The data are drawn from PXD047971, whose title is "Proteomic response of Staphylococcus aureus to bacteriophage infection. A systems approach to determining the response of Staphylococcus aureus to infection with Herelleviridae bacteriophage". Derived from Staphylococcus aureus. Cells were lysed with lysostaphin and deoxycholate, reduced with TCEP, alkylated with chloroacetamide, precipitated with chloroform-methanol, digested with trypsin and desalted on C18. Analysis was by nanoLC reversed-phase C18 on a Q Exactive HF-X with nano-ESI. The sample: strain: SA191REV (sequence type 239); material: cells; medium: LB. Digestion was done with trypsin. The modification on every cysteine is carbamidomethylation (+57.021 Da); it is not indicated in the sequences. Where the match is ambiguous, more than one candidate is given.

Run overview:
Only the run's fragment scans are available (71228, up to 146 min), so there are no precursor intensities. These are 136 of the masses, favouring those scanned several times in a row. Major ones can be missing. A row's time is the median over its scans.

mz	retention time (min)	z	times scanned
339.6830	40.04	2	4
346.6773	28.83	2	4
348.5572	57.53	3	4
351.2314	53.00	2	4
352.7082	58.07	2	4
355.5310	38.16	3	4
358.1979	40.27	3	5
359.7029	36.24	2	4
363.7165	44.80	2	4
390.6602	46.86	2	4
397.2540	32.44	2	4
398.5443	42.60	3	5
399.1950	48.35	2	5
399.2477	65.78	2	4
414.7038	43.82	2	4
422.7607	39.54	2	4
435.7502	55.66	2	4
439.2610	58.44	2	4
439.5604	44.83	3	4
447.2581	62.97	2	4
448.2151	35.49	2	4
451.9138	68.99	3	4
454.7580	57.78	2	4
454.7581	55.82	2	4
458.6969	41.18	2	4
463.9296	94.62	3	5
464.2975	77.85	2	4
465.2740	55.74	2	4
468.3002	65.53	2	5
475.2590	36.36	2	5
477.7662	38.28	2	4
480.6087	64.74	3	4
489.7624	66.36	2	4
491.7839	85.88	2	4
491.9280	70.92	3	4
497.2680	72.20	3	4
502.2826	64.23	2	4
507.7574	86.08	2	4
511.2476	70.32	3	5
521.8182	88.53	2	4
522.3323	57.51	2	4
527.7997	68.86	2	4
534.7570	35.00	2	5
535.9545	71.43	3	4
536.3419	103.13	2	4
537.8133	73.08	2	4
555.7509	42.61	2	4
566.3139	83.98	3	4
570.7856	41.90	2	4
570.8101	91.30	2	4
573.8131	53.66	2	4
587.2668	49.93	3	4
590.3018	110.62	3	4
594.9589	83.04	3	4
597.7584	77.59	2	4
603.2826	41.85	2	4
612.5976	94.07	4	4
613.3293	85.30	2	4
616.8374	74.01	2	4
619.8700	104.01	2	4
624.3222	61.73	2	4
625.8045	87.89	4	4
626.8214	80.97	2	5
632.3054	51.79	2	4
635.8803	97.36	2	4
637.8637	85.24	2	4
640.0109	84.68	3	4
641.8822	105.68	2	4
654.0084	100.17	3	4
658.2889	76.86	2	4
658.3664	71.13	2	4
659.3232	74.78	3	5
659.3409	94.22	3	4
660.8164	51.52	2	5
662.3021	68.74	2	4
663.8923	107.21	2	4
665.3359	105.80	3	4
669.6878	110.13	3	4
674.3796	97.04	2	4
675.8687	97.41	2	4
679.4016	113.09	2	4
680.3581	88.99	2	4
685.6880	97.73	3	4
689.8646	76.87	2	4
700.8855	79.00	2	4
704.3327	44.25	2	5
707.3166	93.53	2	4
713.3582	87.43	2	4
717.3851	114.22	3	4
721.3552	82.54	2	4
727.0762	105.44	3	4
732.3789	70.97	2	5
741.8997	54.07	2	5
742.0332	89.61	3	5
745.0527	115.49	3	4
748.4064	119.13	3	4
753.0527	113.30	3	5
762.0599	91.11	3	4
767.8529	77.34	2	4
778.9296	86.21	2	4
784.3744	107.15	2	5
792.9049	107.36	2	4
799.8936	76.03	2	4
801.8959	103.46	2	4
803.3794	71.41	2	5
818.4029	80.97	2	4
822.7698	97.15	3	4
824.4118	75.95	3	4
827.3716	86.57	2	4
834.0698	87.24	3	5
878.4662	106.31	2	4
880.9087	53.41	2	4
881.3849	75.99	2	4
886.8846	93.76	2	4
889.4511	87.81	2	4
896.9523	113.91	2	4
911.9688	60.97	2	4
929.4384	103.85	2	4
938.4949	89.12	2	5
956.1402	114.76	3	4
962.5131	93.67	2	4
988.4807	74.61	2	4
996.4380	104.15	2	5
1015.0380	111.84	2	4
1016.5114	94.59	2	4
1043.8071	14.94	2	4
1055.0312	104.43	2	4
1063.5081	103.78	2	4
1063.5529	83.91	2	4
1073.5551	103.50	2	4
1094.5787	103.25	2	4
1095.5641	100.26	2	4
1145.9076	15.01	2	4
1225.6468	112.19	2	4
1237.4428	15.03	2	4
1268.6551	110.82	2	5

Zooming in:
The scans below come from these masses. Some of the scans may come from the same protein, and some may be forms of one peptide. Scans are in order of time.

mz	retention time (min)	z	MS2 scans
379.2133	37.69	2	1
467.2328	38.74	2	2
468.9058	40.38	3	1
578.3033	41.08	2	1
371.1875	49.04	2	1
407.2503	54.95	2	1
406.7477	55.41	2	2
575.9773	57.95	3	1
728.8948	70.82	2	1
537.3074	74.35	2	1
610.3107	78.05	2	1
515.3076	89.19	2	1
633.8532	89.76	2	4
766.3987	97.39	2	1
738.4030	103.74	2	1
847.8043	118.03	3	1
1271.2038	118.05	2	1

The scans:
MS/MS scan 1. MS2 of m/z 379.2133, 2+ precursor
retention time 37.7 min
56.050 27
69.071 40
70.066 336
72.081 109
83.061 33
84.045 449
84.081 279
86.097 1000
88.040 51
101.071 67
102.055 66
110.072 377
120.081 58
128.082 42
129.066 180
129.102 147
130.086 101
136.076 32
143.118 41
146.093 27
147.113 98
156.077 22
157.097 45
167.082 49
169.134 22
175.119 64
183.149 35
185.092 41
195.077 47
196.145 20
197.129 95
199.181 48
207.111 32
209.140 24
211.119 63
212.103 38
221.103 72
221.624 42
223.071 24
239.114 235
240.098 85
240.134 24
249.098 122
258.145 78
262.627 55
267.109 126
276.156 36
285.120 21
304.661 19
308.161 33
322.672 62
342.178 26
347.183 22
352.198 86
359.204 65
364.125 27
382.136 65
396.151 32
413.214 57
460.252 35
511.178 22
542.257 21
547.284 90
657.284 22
Proposed peptides:
* LPSTPSR (prob. 80%)
From: Inosine/uridine-preferring nucleoside hydrolase domain-containing protein (TMSFP482_01950, A0A5S9EUE2), if the peptide is right
Peak annotations:
70.07  imm. P
86.10  imm. L/I
175.12  y1
183.15  a2
221.62  y4-H2O++
322.67  y6++
342.18  y3-NH3
359.20  y3
460.25  y4
547.28  y5

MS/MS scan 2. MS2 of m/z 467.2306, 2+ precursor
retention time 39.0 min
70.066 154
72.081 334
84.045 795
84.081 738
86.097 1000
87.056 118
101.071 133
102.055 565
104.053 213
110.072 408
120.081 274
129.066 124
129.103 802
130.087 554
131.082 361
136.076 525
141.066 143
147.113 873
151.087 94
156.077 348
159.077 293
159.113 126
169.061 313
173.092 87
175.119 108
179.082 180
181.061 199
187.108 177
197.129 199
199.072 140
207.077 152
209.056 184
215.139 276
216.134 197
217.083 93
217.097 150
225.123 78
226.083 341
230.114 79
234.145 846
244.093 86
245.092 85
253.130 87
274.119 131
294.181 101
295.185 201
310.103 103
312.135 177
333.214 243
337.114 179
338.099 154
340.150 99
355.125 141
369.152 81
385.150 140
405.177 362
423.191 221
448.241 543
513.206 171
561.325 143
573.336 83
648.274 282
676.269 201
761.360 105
Proposed peptides:
* ENEIDVSK (prob. 98%)
From: NYN domain-containing protein (E1948_00090, A0AAE2ZTY0)
Peak annotations:
72.08  imm. V
84.05  imm. E-H2O
84.08  imm. K-NH3
86.10  imm. L/I
87.06  imm. N
102.06  a1
129.10  y1-H2O
130.09  y1-NH3
147.11  y1
216.13  y2-H2O
226.08  b2-H2O
234.15  y2
244.09  b2
333.21  y3
355.13  b3-H2O
448.24  y4
561.33  y5

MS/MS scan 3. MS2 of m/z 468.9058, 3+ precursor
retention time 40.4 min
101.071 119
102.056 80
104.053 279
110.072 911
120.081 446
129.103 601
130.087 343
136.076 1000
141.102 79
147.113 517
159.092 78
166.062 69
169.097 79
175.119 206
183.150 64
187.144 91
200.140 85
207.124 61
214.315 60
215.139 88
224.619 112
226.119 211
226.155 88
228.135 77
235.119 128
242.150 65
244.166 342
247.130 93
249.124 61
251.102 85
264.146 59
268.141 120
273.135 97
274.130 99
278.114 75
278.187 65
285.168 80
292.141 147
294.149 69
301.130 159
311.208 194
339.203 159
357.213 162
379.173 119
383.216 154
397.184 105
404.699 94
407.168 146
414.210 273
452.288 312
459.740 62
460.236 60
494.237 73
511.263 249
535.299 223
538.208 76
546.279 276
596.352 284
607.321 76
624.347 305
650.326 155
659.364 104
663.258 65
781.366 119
Proposed peptides:
* QREPLMDGPHPK (prob. 99%)
From: Uncharacterized protein conserved in bacteria (NCTC7972_02138, A0A8G2M9B5)
Peak annotations:
101.07  a1
102.06  imm. E
104.05  imm. M
110.07  imm. H
129.10  y1-H2O
130.09  y1-NH3
147.11  y1
226.16  y2-H2O
244.17  y2
247.13  b4-H2O++
268.14  b2-NH3
285.17  b2
292.14  int. GPH
397.18  b3-NH3
407.17  int. DGPH
414.21  b3
494.24  b4-NH3
511.26  b4
535.30  y5
596.35  a5
607.32  b5-NH3
624.35  b5
650.33  y6
781.37  y7

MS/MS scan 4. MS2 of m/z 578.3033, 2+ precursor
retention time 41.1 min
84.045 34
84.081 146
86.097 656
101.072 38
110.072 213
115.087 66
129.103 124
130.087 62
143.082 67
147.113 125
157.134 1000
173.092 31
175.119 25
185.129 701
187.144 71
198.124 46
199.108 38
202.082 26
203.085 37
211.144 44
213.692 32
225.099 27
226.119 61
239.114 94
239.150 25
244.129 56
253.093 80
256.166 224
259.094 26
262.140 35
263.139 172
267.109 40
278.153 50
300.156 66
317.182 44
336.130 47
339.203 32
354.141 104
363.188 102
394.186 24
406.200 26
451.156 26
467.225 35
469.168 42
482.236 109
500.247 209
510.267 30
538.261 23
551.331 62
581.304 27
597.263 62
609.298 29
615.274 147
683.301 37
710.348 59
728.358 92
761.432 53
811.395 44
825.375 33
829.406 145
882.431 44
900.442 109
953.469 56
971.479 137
Proposed peptides:
* ALAATIDHTDK (prob. 99%)
From: tRNA(NNU) t(6)A37 threonylcarbamoyladenosine modification protease involved in TsaD function (tsaB, A0A0U1MSK0)
Peak annotations:
84.08  imm. K-NH3
86.10  imm. L/I
110.07  imm. H
115.09  int. AA-CO
129.10  y1-H2O
130.09  y1-NH3
143.08  int. AA
147.11  y1
157.13  a2
173.09  int. AT
185.13  b2
225.10  int. DH-CO
239.11  int. HT
244.13  y2-H2O
253.09  int. DH
256.17  b3
262.14  y2
336.13  int. DHT-H2O
354.14  int. DHT
363.19  y3
406.20  y7-H2O++
467.23  int. TIDH
469.17  int. DHTD
482.24  y4-H2O
500.25  y4
597.26  y5-H2O
615.27  y5
710.35  y6-H2O
728.36  y6
811.40  y7-H2O
829.41  y7
882.43  y8-H2O
900.44  y8
953.47  y9-H2O
971.48  y9

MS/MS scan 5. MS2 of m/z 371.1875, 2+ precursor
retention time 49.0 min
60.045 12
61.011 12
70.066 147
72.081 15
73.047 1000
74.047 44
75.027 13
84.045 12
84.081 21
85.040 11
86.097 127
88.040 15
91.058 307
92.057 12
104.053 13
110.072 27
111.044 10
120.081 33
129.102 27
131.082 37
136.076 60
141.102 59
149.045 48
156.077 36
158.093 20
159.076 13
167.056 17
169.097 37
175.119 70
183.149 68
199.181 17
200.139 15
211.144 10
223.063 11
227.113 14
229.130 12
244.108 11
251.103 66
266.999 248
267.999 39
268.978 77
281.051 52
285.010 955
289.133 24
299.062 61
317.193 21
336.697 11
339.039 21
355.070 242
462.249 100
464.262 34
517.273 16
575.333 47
Proposed peptides: no peptide assigned

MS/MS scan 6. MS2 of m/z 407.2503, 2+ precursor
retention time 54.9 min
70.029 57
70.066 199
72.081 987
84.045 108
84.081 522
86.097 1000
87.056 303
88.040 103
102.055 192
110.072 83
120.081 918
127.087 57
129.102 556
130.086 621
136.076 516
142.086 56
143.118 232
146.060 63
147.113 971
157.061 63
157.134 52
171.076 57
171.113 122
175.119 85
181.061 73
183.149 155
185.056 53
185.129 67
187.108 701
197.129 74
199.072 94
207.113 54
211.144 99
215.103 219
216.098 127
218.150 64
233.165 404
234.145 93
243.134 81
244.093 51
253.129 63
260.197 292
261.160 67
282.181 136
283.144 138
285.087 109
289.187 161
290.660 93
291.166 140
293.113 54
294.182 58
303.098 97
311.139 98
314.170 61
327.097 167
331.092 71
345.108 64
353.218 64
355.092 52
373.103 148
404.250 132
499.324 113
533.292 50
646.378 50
Proposed peptides:
* DVVPIAAK via the M+1 peak (prob. 95%)
From: Uncharacterized protein conserved in bacteria (NCTC7972_02138, A0A8G2M9B5)
Peak annotations:
70.07  imm. P
72.08  imm. V
84.08  imm. K-NH3
86.10  imm. L/I
88.04  a1
129.10  y1-H2O
130.09  y1-NH3
147.11  y1
157.13  int. IA-CO
183.15  int. PI-CO
185.13  int. IA
187.11  a2
197.13  int. VP
211.14  int. PI
215.10  b2
218.15  y2
282.18  int. PIA
289.19  y3
314.17  b3
353.22  int. PIAA
499.32  y5

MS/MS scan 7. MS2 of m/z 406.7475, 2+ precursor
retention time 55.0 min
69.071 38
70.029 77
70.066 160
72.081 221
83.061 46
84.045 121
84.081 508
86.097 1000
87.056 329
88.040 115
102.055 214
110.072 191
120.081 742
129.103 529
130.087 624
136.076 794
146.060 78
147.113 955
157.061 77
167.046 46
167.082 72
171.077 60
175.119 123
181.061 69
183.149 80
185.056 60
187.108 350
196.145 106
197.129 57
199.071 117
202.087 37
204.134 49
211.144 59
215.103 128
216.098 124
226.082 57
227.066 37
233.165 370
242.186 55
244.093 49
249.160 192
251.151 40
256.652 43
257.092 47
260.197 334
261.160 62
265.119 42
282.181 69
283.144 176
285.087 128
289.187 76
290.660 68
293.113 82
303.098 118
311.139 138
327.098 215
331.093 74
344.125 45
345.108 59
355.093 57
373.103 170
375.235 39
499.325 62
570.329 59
Proposed peptides: no peptide assigned

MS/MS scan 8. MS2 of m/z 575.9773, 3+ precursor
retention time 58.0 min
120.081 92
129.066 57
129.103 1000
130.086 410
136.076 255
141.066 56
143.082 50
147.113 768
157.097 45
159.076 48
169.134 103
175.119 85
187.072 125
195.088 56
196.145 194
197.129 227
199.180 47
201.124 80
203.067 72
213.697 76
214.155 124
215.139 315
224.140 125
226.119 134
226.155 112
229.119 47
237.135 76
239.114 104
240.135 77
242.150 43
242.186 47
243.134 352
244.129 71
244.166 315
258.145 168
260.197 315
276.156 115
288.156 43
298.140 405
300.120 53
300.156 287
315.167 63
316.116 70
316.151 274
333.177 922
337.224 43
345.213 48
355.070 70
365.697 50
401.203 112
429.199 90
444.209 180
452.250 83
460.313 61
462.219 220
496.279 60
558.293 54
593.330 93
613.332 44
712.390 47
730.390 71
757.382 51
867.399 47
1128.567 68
Proposed peptides:
* QLIDKPSDVHTFTPK (prob. 99%)
From: tRNA(NNU) t(6)A37 threonylcarbamoyladenosine modification protease involved in TsaD function (tsaB, A0A0U1MSK0)
Peak annotations:
120.08  imm. F
129.10  y1-H2O
130.09  y1-NH3
147.11  y1
214.16  a2
224.14  b2-H2O
226.16  y2-H2O
242.15  b2
244.17  y2
300.12  int. PSD
337.22  b3-H2O
345.21  y3
365.70  y6++
452.25  b4-H2O
558.29  b10-H2O++
593.33  y5
730.39  y6
1128.57  y10

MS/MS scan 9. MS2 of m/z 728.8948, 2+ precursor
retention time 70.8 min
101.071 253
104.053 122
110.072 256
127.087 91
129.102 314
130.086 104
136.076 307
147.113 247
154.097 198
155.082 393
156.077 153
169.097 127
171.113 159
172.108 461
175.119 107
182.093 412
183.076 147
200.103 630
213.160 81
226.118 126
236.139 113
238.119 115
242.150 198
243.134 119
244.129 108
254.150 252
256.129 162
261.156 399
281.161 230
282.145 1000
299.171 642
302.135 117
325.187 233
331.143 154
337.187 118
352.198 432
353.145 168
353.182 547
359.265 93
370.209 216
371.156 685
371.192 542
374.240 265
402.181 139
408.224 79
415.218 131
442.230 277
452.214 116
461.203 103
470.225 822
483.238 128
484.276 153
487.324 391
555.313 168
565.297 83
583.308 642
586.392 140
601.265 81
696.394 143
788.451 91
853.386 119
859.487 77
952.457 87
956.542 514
Proposed peptides:
* QAVAMPASDVIINK (prob. 99%)
From: Inosine/uridine-preferring nucleoside hydrolase domain-containing protein (TMSFP482_01950, A0A5S9EUE2)
Peak annotations:
101.07  a1
104.05  imm. M
129.10  y1-H2O
130.09  y1-NH3
147.11  y1
169.10  int. PA
171.11  int. AV
172.11  a2
182.09  b2-H2O
183.08  b2-NH3
200.10  b2
213.16  int. VI
238.12  int. PAS-H2O
242.15  int. AVA
244.13  y2-NH3
256.13  int. PAS
261.16  y2
281.16  b3-H2O
282.15  b3-NH3
299.17  b3
302.14  int. SDV
352.20  b4-H2O
353.18  b4-NH3
370.21  b4
371.16  int. PASD
374.24  y3
415.22  int. SDVI
470.23  int. PASDV
483.24  b5-H2O
487.32  y4
583.31  int. PASDVI
586.39  y5
788.45  y7
853.39  b9-H2O
859.49  y8
952.46  b10-H2O
956.54  y9

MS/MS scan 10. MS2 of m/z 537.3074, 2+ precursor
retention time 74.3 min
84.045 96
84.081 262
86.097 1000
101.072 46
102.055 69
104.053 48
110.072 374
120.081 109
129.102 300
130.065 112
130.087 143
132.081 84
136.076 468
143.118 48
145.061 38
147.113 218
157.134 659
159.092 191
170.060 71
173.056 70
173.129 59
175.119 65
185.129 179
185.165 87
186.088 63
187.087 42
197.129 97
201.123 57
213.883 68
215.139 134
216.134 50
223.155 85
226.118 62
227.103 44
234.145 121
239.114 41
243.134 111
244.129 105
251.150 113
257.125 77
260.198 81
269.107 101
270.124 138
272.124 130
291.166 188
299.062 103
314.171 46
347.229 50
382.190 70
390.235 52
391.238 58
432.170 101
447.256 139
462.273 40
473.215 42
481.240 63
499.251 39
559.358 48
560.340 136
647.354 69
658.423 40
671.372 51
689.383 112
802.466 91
Proposed peptides:
* AIEIANAMLK (prob. 90%)
From: Uncharacterized protein conserved in bacteria (NCTC7972_02138, A0A8G2M9B5)
Peak annotations:
84.05  imm. E-H2O
84.08  imm. K-NH3
86.10  imm. L/I
102.06  imm. E
104.05  imm. M
129.10  y1-H2O
130.09  y1-NH3
147.11  y1
157.13  a2
185.13  b2
257.13  int. ANA
260.20  y2
314.17  b3
391.24  y3
462.27  y4
647.35  y6
Further peaks fit a co-eluting peptide: NGVIELGVGSK (2+), giving y2 234.15, y3 291.17, y4 390.24, y5 447.26, y6 560.34, y7 689.38, y8 802.47

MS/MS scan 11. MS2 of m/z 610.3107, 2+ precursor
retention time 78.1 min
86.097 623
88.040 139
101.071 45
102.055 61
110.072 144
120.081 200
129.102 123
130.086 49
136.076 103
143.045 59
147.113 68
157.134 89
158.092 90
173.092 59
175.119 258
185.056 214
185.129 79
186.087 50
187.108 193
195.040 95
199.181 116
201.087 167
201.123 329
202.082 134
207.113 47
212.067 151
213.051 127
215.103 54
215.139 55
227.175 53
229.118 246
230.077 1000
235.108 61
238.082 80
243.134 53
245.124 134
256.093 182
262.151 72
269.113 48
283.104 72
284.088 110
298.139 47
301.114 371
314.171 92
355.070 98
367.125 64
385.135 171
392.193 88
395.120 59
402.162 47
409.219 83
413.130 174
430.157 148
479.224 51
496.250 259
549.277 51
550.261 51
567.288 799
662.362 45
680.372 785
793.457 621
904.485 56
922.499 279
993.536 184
Proposed peptides: not identified

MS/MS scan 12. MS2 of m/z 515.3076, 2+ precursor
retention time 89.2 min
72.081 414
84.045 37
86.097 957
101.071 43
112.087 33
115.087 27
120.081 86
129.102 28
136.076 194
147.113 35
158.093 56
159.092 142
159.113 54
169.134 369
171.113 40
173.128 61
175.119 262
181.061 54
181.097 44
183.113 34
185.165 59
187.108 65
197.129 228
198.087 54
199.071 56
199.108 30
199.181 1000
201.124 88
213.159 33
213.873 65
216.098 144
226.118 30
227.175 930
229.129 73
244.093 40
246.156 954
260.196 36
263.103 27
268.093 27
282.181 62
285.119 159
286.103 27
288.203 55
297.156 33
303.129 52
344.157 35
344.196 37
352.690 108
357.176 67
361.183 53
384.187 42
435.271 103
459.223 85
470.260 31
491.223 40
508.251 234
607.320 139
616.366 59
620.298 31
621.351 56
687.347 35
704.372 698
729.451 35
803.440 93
Proposed peptides:
* LLVPVFDAR (prob. 99%)
From: tRNA(NNU) t(6)A37 threonylcarbamoyladenosine modification protease involved in TsaD function (tsaB, A0A0U1MSK0)
Peak annotations:
72.08  imm. V
86.10  imm. L/I
112.09  imm. R-NH3
120.08  imm. F
158.09  y1-NH3
169.13  int. VP-CO
175.12  y1
185.17  int. LV-CO
197.13  int. VP
199.18  a2
213.16  int. LV
227.18  b2
229.13  y2-NH3
246.16  y2
263.10  int. FD
344.16  y3-NH3
344.20  int. PVF
352.69  y6++
361.18  y3
459.22  int. PVFD
491.22  y4-NH3
508.25  y4
607.32  y5
687.35  y6-NH3
704.37  y6
803.44  y7

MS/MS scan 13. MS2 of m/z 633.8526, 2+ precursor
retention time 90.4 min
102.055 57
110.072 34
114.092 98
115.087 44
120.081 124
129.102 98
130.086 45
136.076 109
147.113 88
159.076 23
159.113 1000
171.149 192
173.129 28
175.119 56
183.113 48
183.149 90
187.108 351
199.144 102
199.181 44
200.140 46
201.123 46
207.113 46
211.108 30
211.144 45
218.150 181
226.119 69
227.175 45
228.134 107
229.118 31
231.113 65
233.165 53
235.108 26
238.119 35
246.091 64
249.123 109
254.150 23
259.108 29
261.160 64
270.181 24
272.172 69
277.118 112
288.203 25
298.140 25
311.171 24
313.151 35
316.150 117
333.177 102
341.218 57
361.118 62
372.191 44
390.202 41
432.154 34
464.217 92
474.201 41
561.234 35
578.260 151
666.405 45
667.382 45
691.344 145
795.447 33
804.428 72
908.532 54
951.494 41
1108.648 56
Proposed peptides: none found
Part of the spectrum fits: SVEFLLNMDAK (2+), giving y1 147.11, b2 187.11, y2 218.15, b3 316.15, y3 333.18, y4 464.22, y5 578.26, y6 691.34, y7 804.43, y8 951.49

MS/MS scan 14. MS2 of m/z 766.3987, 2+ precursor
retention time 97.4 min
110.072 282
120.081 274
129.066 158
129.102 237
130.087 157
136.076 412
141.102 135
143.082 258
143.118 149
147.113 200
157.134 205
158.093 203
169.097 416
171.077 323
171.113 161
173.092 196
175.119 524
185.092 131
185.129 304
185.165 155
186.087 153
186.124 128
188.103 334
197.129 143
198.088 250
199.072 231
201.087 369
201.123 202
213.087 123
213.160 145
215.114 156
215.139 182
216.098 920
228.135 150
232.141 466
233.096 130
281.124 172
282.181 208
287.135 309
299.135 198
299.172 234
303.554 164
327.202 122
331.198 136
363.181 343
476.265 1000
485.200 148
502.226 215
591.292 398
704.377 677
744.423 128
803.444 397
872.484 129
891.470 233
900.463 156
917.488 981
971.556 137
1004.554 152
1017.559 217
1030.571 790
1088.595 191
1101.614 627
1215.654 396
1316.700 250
Proposed peptides:
* NTTNALNVLDIMGR (prob. 99%)
From: Inosine/uridine-preferring nucleoside hydrolase domain-containing protein (TMSFP482_01950, A0A5S9EUE2)
Peak annotations:
157.13  int. AL-CO
158.09  y1-NH3
175.12  y1
185.13  int. AL
185.17  int. VL-CO
186.09  int. NA
188.10  a2
198.09  b2-H2O
199.07  b2-NH3
213.16  int. VL
215.11  y2-NH3
216.10  b2
228.14  int. LN
232.14  y2
287.14  int. TNA
299.14  b3-H2O
299.17  int. NAL
327.20  int. LNV
363.18  y3
476.27  y4
485.20  b5-NH3
502.23  b5
591.29  y5
704.38  y6
803.44  y7
900.46  y8-NH3
917.49  y8
1030.57  y9
1101.61  y10
1215.65  y11
1316.70  y12

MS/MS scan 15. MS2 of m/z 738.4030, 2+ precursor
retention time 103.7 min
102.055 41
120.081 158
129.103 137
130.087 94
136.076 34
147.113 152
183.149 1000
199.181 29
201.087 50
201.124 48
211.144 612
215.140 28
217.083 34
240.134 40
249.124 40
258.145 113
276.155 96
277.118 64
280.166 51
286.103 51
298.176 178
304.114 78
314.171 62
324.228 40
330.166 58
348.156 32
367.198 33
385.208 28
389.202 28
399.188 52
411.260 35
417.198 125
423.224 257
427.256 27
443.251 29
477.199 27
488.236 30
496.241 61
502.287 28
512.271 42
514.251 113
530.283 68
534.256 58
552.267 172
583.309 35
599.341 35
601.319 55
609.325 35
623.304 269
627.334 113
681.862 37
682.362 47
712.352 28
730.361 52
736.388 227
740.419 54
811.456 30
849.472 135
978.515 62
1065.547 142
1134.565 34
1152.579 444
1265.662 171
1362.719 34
Proposed peptides:
* IPLSSEILAEFEK (prob. 99%)
From: NYN domain-containing protein (E1948_00090, A0AAE2ZTY0)
Peak annotations:
102.06  imm. E
120.08  imm. F
129.10  y1-H2O
130.09  y1-NH3
147.11  y1
183.15  a2
201.09  int. AE
201.12  int. LS
211.14  b2
217.08  int. SE
249.12  int. EF-CO
258.15  y2-H2O
276.16  y2
277.12  int. EF
280.17  int. PLS-H2O
286.10  int. SSE-H2O
298.18  int. PLS
304.11  int. SSE
314.17  int. LAE
324.23  b3
330.17  int. SEI
348.16  int. AEF
385.21  int. PLSS
411.26  b4
417.20  int. LSSE
423.22  y3
427.26  int. EILA
443.25  int. SEIL
477.20  int. AEFE
514.25  int. PLSSE
534.26  y4-H2O
552.27  y4
599.34  a6
609.33  b6-H2O
623.30  y5
627.33  b6
681.86  y12++
682.36  y12++ iso1
736.39  y6
740.42  b7
849.47  y7
978.52  y8
1065.55  y9
1134.57  y10-H2O
1152.58  y10
1265.66  y11
1362.72  y12

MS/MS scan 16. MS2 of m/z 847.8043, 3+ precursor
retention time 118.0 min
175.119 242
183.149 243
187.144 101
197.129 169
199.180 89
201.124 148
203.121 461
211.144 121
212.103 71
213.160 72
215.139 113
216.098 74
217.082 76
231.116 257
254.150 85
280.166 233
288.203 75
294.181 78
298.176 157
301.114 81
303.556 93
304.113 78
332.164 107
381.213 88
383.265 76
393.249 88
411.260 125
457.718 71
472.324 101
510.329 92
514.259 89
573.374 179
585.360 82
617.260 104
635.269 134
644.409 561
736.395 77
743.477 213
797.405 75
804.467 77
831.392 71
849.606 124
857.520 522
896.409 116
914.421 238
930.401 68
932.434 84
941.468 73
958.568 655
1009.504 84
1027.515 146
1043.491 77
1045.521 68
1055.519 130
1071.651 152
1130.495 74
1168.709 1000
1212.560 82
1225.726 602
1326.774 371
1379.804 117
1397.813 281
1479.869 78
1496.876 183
Proposed peptides:
* VMTSDTPVTIVATGPLTNVATALIR (prob. 99%)
From: Inosine/uridine-preferring nucleoside hydrolase domain-containing protein (TMSFP482_01950, A0A5S9EUE2)
Peak annotations:
175.12  y1
183.15  int. PL-CO
187.14  int. TI-CO
197.13  int. PV
201.12  int. VT
203.12  a2
211.14  int. PL
213.16  int. IV
215.14  int. TI
216.10  int. TN
217.08  int. DT
231.12  b2
280.17  int. TPV-H2O
288.20  y2
298.18  int. TPV
304.11  int. TSD
332.16  b3
411.26  int. PVTI
472.32  y4
510.33  int. PVTIV
573.37  y5
617.26  b6-H2O
635.27  b6
644.41  y6
743.48  y7
831.39  b8
857.52  y8
914.42  b9-H2O
932.43  b9
958.57  y9
1027.52  b10-H2O
1045.52  b10
1071.65  y10
1168.71  y11
1225.73  y12
1326.77  y13
1379.80  y14-H2O
1397.81  y14
1496.88  y15

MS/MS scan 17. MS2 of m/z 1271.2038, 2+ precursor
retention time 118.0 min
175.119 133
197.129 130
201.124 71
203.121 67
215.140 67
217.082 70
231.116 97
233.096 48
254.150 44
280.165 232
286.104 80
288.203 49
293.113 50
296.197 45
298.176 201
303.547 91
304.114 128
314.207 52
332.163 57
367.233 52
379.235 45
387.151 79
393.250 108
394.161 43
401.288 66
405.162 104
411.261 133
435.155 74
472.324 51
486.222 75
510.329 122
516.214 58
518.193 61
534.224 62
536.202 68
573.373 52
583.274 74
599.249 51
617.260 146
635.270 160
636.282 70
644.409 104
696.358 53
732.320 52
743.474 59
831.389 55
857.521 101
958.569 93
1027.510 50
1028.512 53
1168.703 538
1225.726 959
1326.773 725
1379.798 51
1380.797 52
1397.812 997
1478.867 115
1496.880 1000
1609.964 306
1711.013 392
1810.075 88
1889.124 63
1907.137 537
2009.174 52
The same neutral mass as scan 16, in a different charge state and at about the same time. Shared peaks include scan 16's y7, y8, y9, y11, y12, y13, y14 and y15.
Proposed peptides:
* VMTSDTPVTIVATGPLTNVATALIR (prob. 99%)
From: Inosine/uridine-preferring nucleoside hydrolase domain-containing protein (TMSFP482_01950, A0A5S9EUE2)
Peak annotations:
175.12  y1
197.13  int. PV
201.12  int. VT
203.12  a2
215.14  int. TI
217.08  int. DT
231.12  b2
233.10  int. MT
280.17  int. TPV-H2O
286.10  int. TSD-H2O
288.20  y2
296.20  int. VTI-H2O
298.18  int. TPV
304.11  int. TSD
314.21  int. VTI
332.16  b3
401.29  y3
405.16  int. TSDT
411.26  int. PVTI
435.16  int. MTSD
472.32  y4
510.33  int. PVTIV
516.21  b5-H2O
534.22  b5
573.37  y5
617.26  b6-H2O
635.27  b6
644.41  y6
732.32  b7
743.47  y7
831.39  b8
857.52  y8
958.57  y9
1027.51  b10-H2O
1028.51  b10-H2O iso1
1168.70  y11
1225.73  y12
1326.77  y13
1379.80  y14-H2O
1380.80  y14-NH3
1397.81  y14
1478.87  y15-H2O
1496.88  y15
1609.96  y16
1711.01  y17
1810.08  y18
1889.12  y19-H2O
1907.14  y19

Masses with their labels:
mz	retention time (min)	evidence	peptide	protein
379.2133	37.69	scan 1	LPSTPSR (uncertain)	Inosine/uridine-preferring nucleoside hydrolase domain-containing protein (A0A5S9EUE2), if the peptide is right
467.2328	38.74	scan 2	ENEIDVSK	NYN domain-containing protein (A0AAE2ZTY0)
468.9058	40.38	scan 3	QREPLMDGPHPK	Uncharacterized protein conserved in bacteria (A0A8G2M9B5)
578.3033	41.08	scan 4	ALAATIDHTDK	tsaB
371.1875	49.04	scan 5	unknown	-
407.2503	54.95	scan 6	DVVPIAAK via the M+1 peak	Uncharacterized protein conserved in bacteria (A0A8G2M9B5)
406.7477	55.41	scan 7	unknown	-
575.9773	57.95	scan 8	QLIDKPSDVHTFTPK	tsaB
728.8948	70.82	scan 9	QAVAMPASDVIINK	Inosine/uridine-preferring nucleoside hydrolase domain-containing protein (A0A5S9EUE2)
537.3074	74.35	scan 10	AIEIANAMLK	Uncharacterized protein conserved in bacteria (A0A8G2M9B5)
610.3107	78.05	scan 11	unknown	-
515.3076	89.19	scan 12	LLVPVFDAR	tsaB
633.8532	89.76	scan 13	unknown	-
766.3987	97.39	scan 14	NTTNALNVLDIMGR	Inosine/uridine-preferring nucleoside hydrolase domain-containing protein (A0A5S9EUE2)
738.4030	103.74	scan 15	IPLSSEILAEFEK	NYN domain-containing protein (A0AAE2ZTY0)
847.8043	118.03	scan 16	VMTSDTPVTIVATGPLTNVATALIR	Inosine/uridine-preferring nucleoside hydrolase domain-containing protein (A0A5S9EUE2)
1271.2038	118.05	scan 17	VMTSDTPVTIVATGPLTNVATALIR	Inosine/uridine-preferring nucleoside hydrolase domain-containing protein (A0A5S9EUE2)

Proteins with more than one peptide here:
- Scans 2 and 15: 2 peptides of NYN domain-containing protein (E1948_00090, A0AAE2ZTY0). These scans cover residues 133-140 and 154-166 of its 174 residues.
- Scans 3, 6 and 10: 3 peptides of Uncharacterized protein conserved in bacteria (NCTC7972_02138, A0A8G2M9B5). These scans cover residues 23-32, 39-46 and 119-130 of its 138 residues.
- Scans 4, 8 and 12: 3 peptides of tRNA(NNU) t(6)A37 threonylcarbamoyladenosine modification protease involved in TsaD function (tsaB, A0A0U1MSK0). These scans cover residues 98-117 and 188-202 of its 220 residues.
- Scans 9, 14, 16 and 17: 3 peptides of Inosine/uridine-preferring nucleoside hydrolase domain-containing protein (TMSFP482_01950, A0A5S9EUE2). These scans cover residues 46-59 and 100-138 of its 311 residues. Scan 1 may belong here too.